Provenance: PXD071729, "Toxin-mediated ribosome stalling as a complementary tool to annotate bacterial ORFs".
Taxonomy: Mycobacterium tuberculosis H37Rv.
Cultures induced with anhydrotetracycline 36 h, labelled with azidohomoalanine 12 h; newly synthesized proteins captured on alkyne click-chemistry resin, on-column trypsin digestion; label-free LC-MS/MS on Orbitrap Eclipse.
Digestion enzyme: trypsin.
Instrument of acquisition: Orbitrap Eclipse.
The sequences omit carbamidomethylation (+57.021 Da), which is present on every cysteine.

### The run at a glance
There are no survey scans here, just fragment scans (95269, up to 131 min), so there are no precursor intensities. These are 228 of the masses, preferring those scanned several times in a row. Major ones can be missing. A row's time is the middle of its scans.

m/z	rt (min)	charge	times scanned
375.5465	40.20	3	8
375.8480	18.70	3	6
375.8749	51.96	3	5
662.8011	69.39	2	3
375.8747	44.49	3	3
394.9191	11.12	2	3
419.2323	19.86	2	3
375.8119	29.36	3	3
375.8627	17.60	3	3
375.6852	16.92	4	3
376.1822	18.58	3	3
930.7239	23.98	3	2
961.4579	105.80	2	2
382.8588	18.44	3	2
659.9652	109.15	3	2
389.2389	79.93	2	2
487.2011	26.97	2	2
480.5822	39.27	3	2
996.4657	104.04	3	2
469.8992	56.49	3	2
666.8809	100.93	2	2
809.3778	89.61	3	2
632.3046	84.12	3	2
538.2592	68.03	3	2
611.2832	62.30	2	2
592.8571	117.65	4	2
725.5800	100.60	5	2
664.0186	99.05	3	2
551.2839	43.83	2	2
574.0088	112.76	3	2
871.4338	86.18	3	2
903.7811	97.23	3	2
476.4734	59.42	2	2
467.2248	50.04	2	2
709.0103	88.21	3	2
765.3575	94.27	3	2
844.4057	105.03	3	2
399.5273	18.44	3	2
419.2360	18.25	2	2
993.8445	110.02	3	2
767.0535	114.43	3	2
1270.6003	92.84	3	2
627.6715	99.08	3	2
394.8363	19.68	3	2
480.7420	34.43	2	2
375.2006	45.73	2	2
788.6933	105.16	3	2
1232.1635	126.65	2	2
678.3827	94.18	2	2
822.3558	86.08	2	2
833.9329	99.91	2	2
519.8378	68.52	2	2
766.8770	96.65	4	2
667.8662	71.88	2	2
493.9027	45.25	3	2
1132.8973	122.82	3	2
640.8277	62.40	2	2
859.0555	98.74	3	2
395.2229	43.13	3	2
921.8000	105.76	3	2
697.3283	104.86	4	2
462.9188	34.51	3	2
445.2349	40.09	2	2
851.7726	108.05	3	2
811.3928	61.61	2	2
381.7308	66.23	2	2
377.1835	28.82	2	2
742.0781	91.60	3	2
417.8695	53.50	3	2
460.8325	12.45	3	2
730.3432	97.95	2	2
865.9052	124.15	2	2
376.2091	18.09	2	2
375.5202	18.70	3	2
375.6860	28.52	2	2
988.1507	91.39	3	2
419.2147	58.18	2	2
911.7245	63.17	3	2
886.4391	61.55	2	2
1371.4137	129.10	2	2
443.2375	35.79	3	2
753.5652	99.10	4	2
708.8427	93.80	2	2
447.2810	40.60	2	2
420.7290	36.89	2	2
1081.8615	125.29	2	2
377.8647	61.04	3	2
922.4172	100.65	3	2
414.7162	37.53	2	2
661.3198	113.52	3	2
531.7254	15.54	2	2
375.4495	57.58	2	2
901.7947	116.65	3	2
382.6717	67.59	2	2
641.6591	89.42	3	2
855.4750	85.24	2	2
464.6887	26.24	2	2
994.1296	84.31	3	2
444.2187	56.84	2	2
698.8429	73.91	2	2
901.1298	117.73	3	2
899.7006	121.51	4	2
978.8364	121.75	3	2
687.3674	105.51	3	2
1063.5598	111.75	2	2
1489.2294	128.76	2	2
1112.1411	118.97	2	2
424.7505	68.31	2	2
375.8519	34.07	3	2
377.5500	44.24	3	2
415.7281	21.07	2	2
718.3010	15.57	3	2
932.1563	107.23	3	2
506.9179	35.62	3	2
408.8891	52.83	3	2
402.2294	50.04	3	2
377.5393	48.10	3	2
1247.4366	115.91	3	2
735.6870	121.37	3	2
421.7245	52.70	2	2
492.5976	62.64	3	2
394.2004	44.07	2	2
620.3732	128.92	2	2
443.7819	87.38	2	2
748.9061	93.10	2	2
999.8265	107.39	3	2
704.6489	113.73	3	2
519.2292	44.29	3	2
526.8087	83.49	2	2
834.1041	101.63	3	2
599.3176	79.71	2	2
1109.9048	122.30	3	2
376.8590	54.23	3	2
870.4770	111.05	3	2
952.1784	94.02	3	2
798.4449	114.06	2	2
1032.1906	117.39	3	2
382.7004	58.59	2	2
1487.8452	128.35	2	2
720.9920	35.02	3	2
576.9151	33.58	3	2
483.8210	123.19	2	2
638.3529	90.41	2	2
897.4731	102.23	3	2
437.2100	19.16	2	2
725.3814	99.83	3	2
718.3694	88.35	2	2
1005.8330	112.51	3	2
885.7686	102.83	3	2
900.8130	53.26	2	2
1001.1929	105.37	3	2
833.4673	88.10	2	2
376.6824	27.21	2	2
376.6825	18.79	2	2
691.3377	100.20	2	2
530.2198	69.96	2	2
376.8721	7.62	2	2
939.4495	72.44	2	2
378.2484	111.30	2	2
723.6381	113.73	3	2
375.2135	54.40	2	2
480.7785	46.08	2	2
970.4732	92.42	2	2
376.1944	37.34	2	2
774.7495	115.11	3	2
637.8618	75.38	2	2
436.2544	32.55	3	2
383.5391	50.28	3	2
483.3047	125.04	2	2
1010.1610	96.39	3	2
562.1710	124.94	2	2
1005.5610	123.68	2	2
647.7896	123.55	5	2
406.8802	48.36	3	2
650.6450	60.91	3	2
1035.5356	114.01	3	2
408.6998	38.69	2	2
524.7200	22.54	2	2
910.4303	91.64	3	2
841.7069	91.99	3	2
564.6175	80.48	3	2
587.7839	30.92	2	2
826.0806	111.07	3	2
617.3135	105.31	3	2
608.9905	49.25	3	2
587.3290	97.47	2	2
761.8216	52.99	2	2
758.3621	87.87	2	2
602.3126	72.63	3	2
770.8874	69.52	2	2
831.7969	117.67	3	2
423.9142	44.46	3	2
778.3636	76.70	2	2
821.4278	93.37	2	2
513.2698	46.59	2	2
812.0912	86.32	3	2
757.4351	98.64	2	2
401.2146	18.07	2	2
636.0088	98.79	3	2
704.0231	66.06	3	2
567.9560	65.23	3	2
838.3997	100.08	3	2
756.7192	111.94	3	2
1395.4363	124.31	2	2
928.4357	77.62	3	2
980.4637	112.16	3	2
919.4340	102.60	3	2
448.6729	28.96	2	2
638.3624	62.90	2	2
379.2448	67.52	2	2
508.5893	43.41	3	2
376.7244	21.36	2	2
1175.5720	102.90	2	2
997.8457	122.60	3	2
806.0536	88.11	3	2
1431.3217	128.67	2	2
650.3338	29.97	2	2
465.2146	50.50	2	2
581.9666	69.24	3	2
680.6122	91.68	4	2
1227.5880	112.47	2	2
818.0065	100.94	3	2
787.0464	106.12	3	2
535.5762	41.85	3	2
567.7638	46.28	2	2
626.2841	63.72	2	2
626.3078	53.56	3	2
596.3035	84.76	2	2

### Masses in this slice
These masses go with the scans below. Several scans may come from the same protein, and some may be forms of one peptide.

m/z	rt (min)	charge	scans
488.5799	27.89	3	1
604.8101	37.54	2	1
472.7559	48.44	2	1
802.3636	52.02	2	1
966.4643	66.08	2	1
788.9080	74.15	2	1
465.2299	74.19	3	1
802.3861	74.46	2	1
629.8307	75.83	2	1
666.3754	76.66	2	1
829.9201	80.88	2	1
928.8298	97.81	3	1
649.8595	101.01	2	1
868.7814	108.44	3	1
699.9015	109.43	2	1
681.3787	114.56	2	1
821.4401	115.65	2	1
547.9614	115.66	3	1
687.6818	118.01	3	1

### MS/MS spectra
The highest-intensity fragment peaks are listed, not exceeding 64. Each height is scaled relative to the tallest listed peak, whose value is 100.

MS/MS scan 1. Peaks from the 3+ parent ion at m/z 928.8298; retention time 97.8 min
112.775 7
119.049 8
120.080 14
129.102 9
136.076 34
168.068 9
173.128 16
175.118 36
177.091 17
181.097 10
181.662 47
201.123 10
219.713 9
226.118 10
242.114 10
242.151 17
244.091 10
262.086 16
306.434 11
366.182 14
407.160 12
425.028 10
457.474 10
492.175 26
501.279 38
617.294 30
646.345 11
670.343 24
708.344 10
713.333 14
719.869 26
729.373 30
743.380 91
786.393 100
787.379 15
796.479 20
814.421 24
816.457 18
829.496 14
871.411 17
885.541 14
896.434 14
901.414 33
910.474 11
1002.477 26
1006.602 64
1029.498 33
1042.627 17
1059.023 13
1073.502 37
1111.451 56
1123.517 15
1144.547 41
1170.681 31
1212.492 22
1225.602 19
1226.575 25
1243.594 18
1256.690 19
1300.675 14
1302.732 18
Annotated peaks: {"175.118": "y1", "743.380": "y8", "814.421": "y9", "1029.498": "y11", "1300.675": "y14", "708.344": "y15²⁺", "871.411": "y18²⁺", "646.345": "b5", "816.457": "b7", "1042.627": "b9", "1170.681": "b10", "501.279": "b4-NH3", "226.118": "PAG internal", "120.080": "imm F"}
Suggested sequence: KFLEQLGILQPTDTGITNAPAGSAQGR at M+1 (very likely)

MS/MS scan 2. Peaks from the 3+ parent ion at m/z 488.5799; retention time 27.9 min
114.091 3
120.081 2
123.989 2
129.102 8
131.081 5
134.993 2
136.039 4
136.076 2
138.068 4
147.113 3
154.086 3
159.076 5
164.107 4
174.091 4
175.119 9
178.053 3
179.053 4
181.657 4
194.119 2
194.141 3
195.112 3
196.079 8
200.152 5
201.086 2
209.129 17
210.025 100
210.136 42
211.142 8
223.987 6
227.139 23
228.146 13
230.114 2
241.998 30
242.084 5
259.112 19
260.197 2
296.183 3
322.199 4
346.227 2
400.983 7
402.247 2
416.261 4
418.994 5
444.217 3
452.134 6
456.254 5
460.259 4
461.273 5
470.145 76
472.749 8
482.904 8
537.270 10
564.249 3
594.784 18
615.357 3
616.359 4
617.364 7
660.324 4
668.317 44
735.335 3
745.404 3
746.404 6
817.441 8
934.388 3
Annotated peaks: {"175.119": "y1", "402.247": "y3", "660.324": "y5", "472.749": "y7²⁺", "537.270": "y8²⁺", "594.784": "y9²⁺", "668.317": "y10²⁺", "482.904": "precursor-NH3³⁺", "120.081": "imm F"}
Suggested sequence: KFDEQREEVQR (near certain)

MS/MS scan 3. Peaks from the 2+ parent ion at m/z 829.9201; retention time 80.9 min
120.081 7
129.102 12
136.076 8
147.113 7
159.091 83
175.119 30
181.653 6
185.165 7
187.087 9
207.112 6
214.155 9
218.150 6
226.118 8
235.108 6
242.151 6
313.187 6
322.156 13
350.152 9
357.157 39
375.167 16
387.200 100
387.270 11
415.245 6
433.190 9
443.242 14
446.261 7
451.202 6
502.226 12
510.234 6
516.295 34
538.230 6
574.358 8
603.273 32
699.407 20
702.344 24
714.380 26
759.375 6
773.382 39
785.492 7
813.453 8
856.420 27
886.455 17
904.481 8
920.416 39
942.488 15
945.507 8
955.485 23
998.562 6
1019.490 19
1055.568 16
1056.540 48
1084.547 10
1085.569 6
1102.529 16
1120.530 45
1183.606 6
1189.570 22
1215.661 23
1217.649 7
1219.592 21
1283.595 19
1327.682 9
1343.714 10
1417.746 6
Annotated peaks: {"175.119": "y1", "516.295": "y4", "886.455": "y9", "1102.529": "y11", "1189.570": "y12", "773.382": "b7", "185.165": "a2", "226.118": "GAP internal", "120.081": "imm F", "159.091": "imm W"}
Suggested sequence: LVAWSSEGGQGAPPFR (very likely)
Apparently also in the isolation window: STWYTVM(+15.99)AVTDPDR (2+), giving b3 375.167, y3 387.200, y4 502.226, b4 538.230, y5 603.273, y6 702.344, y8 920.416, y9 1019.490, y10 1120.530, y11 1283.595

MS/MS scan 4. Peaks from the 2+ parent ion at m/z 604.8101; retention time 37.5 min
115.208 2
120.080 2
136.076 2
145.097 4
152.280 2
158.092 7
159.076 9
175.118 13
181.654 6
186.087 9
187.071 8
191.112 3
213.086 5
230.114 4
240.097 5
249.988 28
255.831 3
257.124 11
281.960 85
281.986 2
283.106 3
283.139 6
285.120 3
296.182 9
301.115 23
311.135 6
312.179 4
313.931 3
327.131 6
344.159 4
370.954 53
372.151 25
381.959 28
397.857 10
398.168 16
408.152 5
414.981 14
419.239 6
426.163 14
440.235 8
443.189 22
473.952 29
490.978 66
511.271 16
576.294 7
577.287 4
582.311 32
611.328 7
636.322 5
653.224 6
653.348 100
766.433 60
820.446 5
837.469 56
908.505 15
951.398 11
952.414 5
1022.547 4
Annotated peaks: {"175.118": "y1", "312.179": "y2", "440.235": "y3", "511.271": "y4", "582.311": "y5", "653.348": "y6", "766.433": "y7", "837.469": "y8", "419.239": "y8²⁺", "908.505": "y9", "1022.547": "y10", "187.071": "b2", "301.115": "b3", "372.151": "b4", "443.189": "b5", "158.092": "y1-NH3", "636.322": "y6-NH3", "820.446": "y8-NH3", "283.106": "b3-H2O", "426.163": "b5-NH3", "159.076": "a2", "344.159": "a4", "186.087": "AN internal", "257.124": "ANA internal"}
Suggested sequence: DANAAIAAAQHR (near certain)

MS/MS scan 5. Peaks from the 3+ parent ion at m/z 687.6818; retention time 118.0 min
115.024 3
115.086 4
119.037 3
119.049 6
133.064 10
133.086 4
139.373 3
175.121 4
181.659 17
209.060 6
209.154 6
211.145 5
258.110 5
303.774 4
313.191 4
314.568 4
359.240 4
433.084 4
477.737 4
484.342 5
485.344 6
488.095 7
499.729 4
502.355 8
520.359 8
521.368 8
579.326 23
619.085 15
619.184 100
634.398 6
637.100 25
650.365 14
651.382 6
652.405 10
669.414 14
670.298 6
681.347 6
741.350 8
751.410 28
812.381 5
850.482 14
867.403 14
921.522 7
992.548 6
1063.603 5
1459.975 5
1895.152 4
Annotated peaks: {"175.121": "y1", "359.240": "y3", "579.326": "y5", "650.365": "y6", "751.410": "y7", "850.482": "y8", "921.522": "y9", "992.548": "y10", "1063.603": "y11", "258.110": "b3", "867.403": "b10", "115.086": "a2", "313.191": "AAAV internal"}
Suggested sequence: AADPPAMAAAMAAAVTAGYLAR (near certain)

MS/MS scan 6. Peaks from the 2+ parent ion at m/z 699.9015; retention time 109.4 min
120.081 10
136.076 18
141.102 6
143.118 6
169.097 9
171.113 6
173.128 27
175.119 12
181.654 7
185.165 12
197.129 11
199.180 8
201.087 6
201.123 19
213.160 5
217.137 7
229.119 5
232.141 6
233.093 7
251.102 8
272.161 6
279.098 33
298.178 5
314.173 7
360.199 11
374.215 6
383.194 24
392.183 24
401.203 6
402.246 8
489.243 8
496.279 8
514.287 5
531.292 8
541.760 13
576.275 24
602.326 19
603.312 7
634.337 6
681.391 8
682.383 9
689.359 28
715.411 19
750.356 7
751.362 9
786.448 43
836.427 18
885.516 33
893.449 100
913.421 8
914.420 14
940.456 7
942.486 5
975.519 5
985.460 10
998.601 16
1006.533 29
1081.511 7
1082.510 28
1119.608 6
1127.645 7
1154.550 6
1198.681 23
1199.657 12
Annotated peaks: {"175.119": "y1", "232.141": "y2", "402.246": "y4", "531.292": "y5", "602.326": "y6", "715.411": "y7", "786.448": "y8", "885.516": "y9", "998.601": "y10", "1127.645": "y11", "1198.681": "y12", "201.123": "b2", "272.161": "b3", "401.203": "b4", "514.287": "b5", "383.194": "b4-H2O", "496.279": "b5-H2O", "173.128": "a2", "314.173": "AEL internal"}
Suggested sequence: TVAELVAIAEGIGR (very likely); or VTAIEGLLQTTPR (long shot)
More than one peptide fits the precursor and some of the fragments.
Apparently also in the isolation window: YDLLGFLSEGAGR (2+), giving b2 279.098, y4 360.199, b3 392.183, y5 489.243, y6 576.275, y7 689.359, y8 836.427, y9 893.449, y10 1006.533

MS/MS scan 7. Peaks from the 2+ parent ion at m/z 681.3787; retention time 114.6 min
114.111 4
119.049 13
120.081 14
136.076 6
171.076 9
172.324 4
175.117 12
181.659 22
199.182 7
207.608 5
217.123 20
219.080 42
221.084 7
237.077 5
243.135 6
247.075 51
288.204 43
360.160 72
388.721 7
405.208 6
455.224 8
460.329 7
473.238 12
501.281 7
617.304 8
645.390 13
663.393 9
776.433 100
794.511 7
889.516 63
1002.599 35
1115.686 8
Annotated peaks: {"175.117": "y1", "288.204": "y2", "776.433": "y6", "388.721": "y6²⁺", "889.516": "y7", "1002.599": "y8", "1115.686": "y9", "247.075": "b2", "360.160": "b3", "219.080": "a2", "136.076": "imm Y"}
Suggested sequence: DMLILPYLDIR (near certain)

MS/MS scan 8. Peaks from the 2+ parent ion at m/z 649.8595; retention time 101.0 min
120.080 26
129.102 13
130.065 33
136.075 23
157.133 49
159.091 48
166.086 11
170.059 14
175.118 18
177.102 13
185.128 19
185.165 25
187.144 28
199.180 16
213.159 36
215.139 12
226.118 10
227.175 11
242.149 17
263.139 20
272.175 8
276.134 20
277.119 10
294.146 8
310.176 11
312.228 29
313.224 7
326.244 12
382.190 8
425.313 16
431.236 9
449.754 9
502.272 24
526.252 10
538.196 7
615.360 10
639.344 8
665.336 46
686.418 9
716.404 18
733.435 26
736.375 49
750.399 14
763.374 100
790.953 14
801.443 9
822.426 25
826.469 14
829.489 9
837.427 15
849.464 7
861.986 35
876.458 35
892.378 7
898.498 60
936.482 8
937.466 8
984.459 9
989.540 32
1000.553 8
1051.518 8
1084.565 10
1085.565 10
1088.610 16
Annotated peaks: {"175.118": "y1", "686.418": "y6", "801.443": "y7", "898.498": "y8", "449.754": "y8²⁺", "1084.565": "y9", "215.139": "b2", "187.144": "a2", "159.091": "imm W", "1085.565": "y9 isotope"}
Suggested sequence: TLWPDAVELVR (near certain)

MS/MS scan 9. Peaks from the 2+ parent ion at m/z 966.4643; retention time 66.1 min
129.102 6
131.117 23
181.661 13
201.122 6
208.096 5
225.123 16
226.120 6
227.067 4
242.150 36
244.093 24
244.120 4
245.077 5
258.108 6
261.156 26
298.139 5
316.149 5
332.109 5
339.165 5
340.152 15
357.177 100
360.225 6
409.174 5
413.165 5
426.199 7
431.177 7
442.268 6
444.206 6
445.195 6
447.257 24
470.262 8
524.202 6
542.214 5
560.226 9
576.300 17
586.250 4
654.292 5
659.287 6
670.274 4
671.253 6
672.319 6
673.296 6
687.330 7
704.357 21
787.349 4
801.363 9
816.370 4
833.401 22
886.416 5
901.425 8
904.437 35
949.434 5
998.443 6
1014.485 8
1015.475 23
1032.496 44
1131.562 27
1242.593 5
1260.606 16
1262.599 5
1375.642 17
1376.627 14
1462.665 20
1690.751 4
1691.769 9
Annotated peaks: {"261.156": "y2", "360.225": "y3", "447.257": "y4", "576.300": "y5", "704.357": "y6", "833.401": "y7", "904.437": "y8", "1032.496": "y9", "1131.562": "y10", "1260.606": "y11", "1375.642": "y12", "1462.665": "y13", "242.150": "b2", "357.177": "b3", "470.262": "b4", "672.319": "b6", "801.363": "b7", "129.102": "y1-H2O", "687.330": "y6-NH3", "816.370": "y7-NH3", "444.206": "y8-NH3²⁺", "1014.485": "y9-H2O", "1015.475": "y9-NH3", "1242.593": "y11-H2O", "225.123": "b2-NH3", "339.165": "b3-H2O", "340.152": "b3-NH3", "442.268": "a4", "201.122": "LS internal", "227.067": "DE-H2O internal", "244.093": "QD internal", "245.077": "DE internal", "258.108": "EQ internal", "298.139": "DLS-H2O internal", "316.149": "DLS internal", "332.109": "SDE internal", "431.177": "DLSD internal", "445.195": "LSDE internal"}
Suggested sequence: LQDLSDEVQAEQESVNK (near certain)

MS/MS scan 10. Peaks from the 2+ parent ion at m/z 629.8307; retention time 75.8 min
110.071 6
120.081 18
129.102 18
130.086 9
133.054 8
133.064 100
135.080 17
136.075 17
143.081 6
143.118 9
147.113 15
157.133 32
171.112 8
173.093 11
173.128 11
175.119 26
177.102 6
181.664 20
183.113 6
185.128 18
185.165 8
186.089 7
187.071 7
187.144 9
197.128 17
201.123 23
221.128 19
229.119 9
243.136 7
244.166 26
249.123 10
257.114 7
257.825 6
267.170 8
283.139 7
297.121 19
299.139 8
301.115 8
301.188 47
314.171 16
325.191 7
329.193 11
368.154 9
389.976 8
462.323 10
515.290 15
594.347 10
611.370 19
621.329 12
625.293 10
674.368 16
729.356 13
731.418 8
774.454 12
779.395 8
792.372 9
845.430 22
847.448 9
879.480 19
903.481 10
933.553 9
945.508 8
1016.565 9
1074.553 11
Annotated peaks: no assignments
Suggested sequence: no confident match

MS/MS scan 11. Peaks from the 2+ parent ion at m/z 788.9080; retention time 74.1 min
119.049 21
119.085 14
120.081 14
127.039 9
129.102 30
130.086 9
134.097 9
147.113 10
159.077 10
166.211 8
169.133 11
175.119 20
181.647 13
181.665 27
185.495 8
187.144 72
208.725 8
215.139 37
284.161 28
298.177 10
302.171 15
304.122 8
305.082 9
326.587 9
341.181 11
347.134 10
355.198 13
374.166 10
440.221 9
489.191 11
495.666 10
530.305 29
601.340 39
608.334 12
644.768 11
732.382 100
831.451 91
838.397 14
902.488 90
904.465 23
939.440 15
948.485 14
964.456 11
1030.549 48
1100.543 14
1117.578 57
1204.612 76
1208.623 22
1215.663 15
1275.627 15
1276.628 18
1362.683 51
Annotated peaks: {"175.119": "y1", "530.305": "y4", "601.340": "y5", "732.382": "y6", "831.451": "y7", "902.488": "y8", "1030.549": "y9", "1117.578": "y10", "1204.612": "y11", "1362.683": "y13", "215.139": "b2", "302.171": "b3", "1100.543": "y10-NH3", "284.161": "b3-H2O", "355.198": "b4-H2O", "187.144": "a2", "159.077": "SA internal", "374.166": "ASSQ internal"}
Suggested sequence: TLSASSQAVMANLQR (near certain)

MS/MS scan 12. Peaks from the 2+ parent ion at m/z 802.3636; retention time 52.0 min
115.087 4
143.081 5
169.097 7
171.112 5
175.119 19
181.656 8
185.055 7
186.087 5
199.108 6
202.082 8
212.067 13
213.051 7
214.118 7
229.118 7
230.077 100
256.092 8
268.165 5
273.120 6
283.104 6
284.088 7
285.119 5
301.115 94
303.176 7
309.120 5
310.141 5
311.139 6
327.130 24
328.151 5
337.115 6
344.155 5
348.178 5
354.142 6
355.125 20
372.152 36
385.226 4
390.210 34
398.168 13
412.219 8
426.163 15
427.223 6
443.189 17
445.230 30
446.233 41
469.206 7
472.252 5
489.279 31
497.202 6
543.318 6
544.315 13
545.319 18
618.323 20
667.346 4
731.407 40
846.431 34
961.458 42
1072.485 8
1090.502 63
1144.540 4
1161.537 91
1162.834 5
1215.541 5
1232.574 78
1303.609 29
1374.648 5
Annotated peaks: {"175.119": "y1", "303.176": "y2", "390.210": "y3", "489.279": "y4", "618.323": "y5", "731.407": "y6", "846.431": "y7", "961.458": "y8", "1090.502": "y9", "1161.537": "y10", "1232.574": "y11", "1303.609": "y12", "1374.648": "y13", "230.077": "b2", "301.115": "b3", "372.152": "b4", "443.189": "b5", "472.252": "y4-NH3", "1072.485": "y9-H2O", "1215.541": "y11-NH3", "212.067": "b2-H2O", "213.051": "b2-NH3", "283.104": "b3-H2O", "284.088": "b3-NH3", "354.142": "b4-H2O", "355.125": "b4-NH3", "426.163": "b5-NH3", "497.202": "b6-NH3", "202.082": "a2", "273.120": "a3", "344.155": "a4", "115.087": "AA-CO internal", "143.081": "AA internal", "186.087": "NA internal", "214.118": "AAA internal", "229.118": "DL internal"}
Suggested sequence: DNAAAAEDDLEVSQR (near certain)

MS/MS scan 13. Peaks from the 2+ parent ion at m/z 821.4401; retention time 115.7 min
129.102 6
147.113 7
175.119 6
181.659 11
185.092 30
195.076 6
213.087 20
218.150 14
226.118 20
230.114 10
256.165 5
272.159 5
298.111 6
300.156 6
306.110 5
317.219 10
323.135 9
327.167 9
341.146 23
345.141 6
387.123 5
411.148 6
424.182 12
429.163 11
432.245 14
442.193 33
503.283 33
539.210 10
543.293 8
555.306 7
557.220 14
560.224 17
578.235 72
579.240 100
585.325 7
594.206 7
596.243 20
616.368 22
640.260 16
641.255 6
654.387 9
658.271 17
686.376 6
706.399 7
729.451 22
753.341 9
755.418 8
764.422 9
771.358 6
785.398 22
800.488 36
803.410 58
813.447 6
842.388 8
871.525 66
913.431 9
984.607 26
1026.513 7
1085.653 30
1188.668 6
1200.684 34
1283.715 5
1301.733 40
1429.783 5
Annotated peaks: {"147.113": "y1", "218.150": "y2", "317.219": "y3", "432.245": "y4", "503.283": "y5", "616.368": "y6", "729.451": "y7", "800.488": "y8", "871.525": "y9", "984.607": "y10", "1085.653": "y11", "1200.684": "y12", "1301.733": "y13", "1429.783": "y14", "213.087": "b2", "341.146": "b3", "442.193": "b4", "557.220": "b5", "658.271": "b6", "771.358": "b7", "842.388": "b8", "913.431": "b9", "1026.513": "b10", "129.102": "y1-H2O", "1283.715": "y13-H2O", "706.399": "y14-H2O²⁺", "755.418": "y15-NH3²⁺", "195.076": "b2-H2O", "323.135": "b3-H2O", "424.182": "b4-H2O", "539.210": "b5-H2O", "640.260": "b6-H2O", "753.341": "b7-H2O", "185.092": "a2", "226.118": "PQ internal", "230.114": "QT internal", "256.165": "IAA internal", "300.156": "IAD internal", "327.167": "PQT internal", "345.141": "QTD internal"}
Suggested sequence: DPQTDTIAALIADVAK (near certain)

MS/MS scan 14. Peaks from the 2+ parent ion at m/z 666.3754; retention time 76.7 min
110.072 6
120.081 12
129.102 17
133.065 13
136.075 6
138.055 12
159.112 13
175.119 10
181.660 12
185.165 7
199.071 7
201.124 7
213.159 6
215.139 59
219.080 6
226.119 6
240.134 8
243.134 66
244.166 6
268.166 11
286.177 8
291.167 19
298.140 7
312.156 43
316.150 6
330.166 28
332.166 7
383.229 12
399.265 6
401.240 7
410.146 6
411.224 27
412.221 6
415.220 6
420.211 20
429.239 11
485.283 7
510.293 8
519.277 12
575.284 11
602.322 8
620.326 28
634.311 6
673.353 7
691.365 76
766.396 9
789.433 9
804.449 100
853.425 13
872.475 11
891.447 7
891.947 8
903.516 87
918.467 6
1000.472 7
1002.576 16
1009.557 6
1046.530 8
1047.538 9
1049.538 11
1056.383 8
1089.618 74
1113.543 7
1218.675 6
Annotated peaks: {"291.167": "y3", "420.211": "y4", "519.277": "y5", "620.326": "y6", "691.365": "y7", "804.449": "y8", "903.516": "y9", "1002.576": "y10", "1089.618": "y11", "243.134": "b2", "330.166": "b3", "429.239": "b4", "129.102": "y1-H2O", "602.322": "y6-H2O", "673.353": "y7-H2O", "312.156": "b3-H2O", "411.224": "b4-H2O", "510.293": "b5-H2O", "215.139": "a2", "401.240": "a4", "185.165": "VI-CO internal", "201.124": "TV internal", "213.159": "VI internal", "268.166": "SVV-H2O internal", "286.177": "SVV internal", "298.140": "ESV-H2O internal", "316.150": "ESV internal", "415.220": "ESVV internal"}
Suggested sequence: LESVVIATVESGK (near certain)

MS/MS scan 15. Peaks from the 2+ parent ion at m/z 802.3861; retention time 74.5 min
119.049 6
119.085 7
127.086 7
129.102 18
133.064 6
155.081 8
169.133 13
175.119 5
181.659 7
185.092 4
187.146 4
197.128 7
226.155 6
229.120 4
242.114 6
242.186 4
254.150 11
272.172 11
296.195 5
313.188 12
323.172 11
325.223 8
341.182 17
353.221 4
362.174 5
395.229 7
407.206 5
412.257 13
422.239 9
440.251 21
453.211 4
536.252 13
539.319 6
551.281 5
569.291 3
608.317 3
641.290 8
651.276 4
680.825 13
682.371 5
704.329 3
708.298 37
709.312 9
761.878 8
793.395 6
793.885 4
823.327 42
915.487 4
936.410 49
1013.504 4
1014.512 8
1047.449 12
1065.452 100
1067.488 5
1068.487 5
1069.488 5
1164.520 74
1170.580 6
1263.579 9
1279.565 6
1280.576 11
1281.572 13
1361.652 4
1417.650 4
Annotated peaks: {"175.119": "y1", "407.206": "y3", "536.252": "y4", "651.276": "y5", "708.298": "y6", "823.327": "y7", "936.410": "y8", "1065.452": "y9", "1164.520": "y10", "1263.579": "y11", "680.825": "y12²⁺", "1417.650": "y13", "341.182": "b4", "440.251": "b5", "539.319": "b6", "1047.449": "y9-H2O", "323.172": "b4-H2O", "422.239": "b5-H2O", "313.188": "a4", "412.257": "a5", "127.086": "GP-CO internal", "155.081": "GP internal", "169.133": "PV-CO internal", "197.128": "PV internal", "229.120": "VE internal", "242.114": "SGP internal", "254.150": "GPV internal", "296.195": "PVV internal", "353.221": "GPVV internal"}
Suggested sequence: VSGPVVELDGDEMTR (near certain)

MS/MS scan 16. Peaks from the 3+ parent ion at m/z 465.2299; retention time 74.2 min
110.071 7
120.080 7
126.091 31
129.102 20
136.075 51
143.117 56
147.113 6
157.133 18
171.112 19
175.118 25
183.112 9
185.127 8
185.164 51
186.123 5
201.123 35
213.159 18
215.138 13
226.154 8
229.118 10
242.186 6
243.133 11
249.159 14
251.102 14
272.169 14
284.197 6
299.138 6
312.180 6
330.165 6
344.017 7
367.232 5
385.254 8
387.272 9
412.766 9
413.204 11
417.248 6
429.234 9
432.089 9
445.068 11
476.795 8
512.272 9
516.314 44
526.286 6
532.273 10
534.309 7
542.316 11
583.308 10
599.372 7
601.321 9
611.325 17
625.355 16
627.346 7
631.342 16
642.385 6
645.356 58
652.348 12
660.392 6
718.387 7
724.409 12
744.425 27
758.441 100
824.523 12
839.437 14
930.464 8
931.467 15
Annotated peaks: {"175.118": "y1", "312.180": "y2", "611.325": "y5", "724.409": "y6", "839.437": "y7", "229.118": "b2", "201.123": "a2", "110.071": "imm H", "136.075": "imm Y"}
Suggested sequence: LDYYDLGIEHR (near certain)
Apparently also in the isolation window: AVLEEVLR (2+), giving b2 171.112, b3 284.197, y3 387.272, y4 516.314, y5 645.356, y6 758.441

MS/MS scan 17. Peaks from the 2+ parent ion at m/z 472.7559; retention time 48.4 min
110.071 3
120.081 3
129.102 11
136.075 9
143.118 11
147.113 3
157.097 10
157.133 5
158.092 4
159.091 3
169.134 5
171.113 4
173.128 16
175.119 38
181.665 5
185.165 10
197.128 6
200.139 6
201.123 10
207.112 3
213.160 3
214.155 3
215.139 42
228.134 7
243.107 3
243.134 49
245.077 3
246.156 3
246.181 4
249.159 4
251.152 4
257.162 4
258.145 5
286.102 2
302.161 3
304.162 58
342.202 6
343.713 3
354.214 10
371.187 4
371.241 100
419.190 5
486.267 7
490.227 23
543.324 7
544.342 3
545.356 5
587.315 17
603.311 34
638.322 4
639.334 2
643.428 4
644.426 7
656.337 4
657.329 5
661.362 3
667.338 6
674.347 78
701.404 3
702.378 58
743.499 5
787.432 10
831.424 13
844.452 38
Annotated peaks: {"175.119": "y1", "304.162": "y2", "419.190": "y3", "490.227": "y4", "603.311": "y5", "302.161": "y5²⁺", "702.378": "y6", "831.424": "y7", "243.134": "b2", "342.202": "b3", "158.092": "y1-NH3", "215.139": "a2", "185.165": "VI-CO internal", "213.160": "VI internal", "245.077": "DE internal"}
Suggested sequence: LEVIADER (near certain)
Apparently also in the isolation window: VGISTDPVR (2+), giving b2 157.097, y3 371.241, y4 486.267, y5 587.315, y6 674.347, y7 787.432, y8 844.452

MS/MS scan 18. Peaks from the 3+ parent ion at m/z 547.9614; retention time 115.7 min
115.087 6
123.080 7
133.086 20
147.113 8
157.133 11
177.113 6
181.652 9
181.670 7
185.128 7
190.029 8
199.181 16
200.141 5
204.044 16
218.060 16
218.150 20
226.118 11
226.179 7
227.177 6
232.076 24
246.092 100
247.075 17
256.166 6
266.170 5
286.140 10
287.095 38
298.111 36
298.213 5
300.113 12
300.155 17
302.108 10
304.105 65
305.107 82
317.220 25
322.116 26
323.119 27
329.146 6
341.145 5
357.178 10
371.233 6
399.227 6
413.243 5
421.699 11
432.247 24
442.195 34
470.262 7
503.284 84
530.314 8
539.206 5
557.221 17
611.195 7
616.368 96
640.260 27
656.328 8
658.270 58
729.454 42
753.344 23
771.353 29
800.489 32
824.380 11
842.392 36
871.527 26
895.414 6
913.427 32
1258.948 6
Same neutral mass as scan 13, in a different charge state and at about the same time. Shared peaks include that scan's y2, y3, y4, y5, y6, y7, y8 and y9.
Annotated peaks: {"147.113": "y1", "218.150": "y2", "317.220": "y3", "432.247": "y4", "503.284": "y5", "616.368": "y6", "729.454": "y7", "800.489": "y8", "871.527": "y9", "341.145": "b3", "442.195": "b4", "557.221": "b5", "658.270": "b6", "771.353": "b7", "842.392": "b8", "913.427": "b9", "200.141": "y2-H2O", "539.206": "b5-H2O", "640.260": "b6-H2O", "753.344": "b7-H2O", "824.380": "b8-H2O", "895.414": "b9-H2O", "157.133": "IA-CO internal", "185.128": "IA internal", "199.181": "LI-CO internal", "226.118": "PQ internal", "227.177": "LI internal", "256.166": "IAA internal", "286.140": "ADV internal", "298.213": "ALI internal", "300.155": "IAD internal", "357.178": "ADVA internal", "399.227": "IADV internal", "413.243": "LIAD internal", "656.328": "PQTDTI internal"}
Suggested sequence: DPQTDTIAALIADVAK (near certain)

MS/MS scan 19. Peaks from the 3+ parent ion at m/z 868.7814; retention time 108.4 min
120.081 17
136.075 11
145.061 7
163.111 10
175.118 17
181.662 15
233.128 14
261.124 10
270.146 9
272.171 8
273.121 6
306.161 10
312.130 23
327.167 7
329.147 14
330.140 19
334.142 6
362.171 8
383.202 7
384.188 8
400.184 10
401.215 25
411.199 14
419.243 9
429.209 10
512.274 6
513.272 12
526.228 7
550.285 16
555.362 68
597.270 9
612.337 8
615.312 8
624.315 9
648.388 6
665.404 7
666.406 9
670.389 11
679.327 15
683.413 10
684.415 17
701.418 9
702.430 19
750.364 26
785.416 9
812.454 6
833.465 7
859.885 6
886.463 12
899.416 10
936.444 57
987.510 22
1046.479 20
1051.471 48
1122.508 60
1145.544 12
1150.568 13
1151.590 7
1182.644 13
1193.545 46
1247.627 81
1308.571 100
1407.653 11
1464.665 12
Annotated peaks: {"175.118": "y1", "555.362": "y5", "670.389": "y6", "785.416": "y7", "886.463": "y8", "987.510": "y9", "1150.568": "y10", "1247.627": "y11", "624.315": "y11²⁺", "400.184": "b4", "513.272": "b5", "612.337": "b6", "899.416": "b9", "1046.479": "b10", "1145.544": "b11", "615.312": "y11-H2O²⁺", "329.147": "AEQ internal", "362.171": "PYT internal", "120.081": "imm F", "136.075": "imm Y"}
Suggested sequence: AAEQLVDDGFVVLPYTTDDPVLAR (near certain)
Apparently also in the isolation window: SGAGGVDAADWAEMLMR (2+), giving b2 145.061, b4 273.121, y2 306.161, b5 330.140, y3 419.243, b6 429.209, y4 550.285, y5 679.327, y6 750.364, y7 936.444, y8 1051.471, y9 1122.508, y10 1193.545, y11 1308.571, y13 1464.665

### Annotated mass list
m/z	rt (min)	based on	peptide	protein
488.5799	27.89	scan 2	KFDEQREEVQR	ripA
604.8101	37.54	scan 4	DANAAIAAAQHR	ripA
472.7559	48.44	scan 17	LEVIADER	thiG
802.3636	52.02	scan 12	DNAAAAEDDLEVSQR	ripA
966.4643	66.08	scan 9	LQDLSDEVQAEQESVNK	ripA
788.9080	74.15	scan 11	TLSASSQAVMANLQR	ripA
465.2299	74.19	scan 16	LDYYDLGIEHR	icd-1
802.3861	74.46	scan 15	VSGPVVELDGDEMTR	icd-1
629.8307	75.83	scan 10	no label	-
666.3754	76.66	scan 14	LESVVIATVESGK	icd-1
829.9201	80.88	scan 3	LVAWSSEGGQGAPPFR	ripA
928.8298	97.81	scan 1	KFLEQLGILQPTDTGITNAPAGSAQGR at M+1	ripA
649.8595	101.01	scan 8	TLWPDAVELVR	thiG
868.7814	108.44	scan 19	AAEQLVDDGFVVLPYTTDDPVLAR	thiG
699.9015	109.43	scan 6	TVAELVAIAEGIGR	fbiC
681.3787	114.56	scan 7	DMLILPYLDIR	icd-1
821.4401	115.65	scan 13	DPQTDTIAALIADVAK	ripA
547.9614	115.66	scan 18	DPQTDTIAALIADVAK	ripA
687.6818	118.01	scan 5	AADPPAMAAAMAAAVTAGYLAR	thiG

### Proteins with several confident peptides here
- Scans 1, 2, 3, 4, 9, 11, 12, 13 and 18: 8 peptides of Peptidoglycan endopeptidase RipA (ripA, O53168). These scans cover residues 40-55, 60-76, 86-100, 104-115, 150-164, 207-217, 234-249 and 307-333 of its 472 residues.
- Scans 5, 8, 17 and 19: 4 peptides of Thiazole synthase (thiG, P9WG73). These scans cover residues 99-141 and 213-234 of its 252 residues.
- Scans 7, 14, 15 and 16: 4 peptides of Isocitrate dehydrogenase [NADP] 1 (icd-1, P9WKL1). These scans cover residues 9-23, 31-52 and 362-374 of its 409 residues.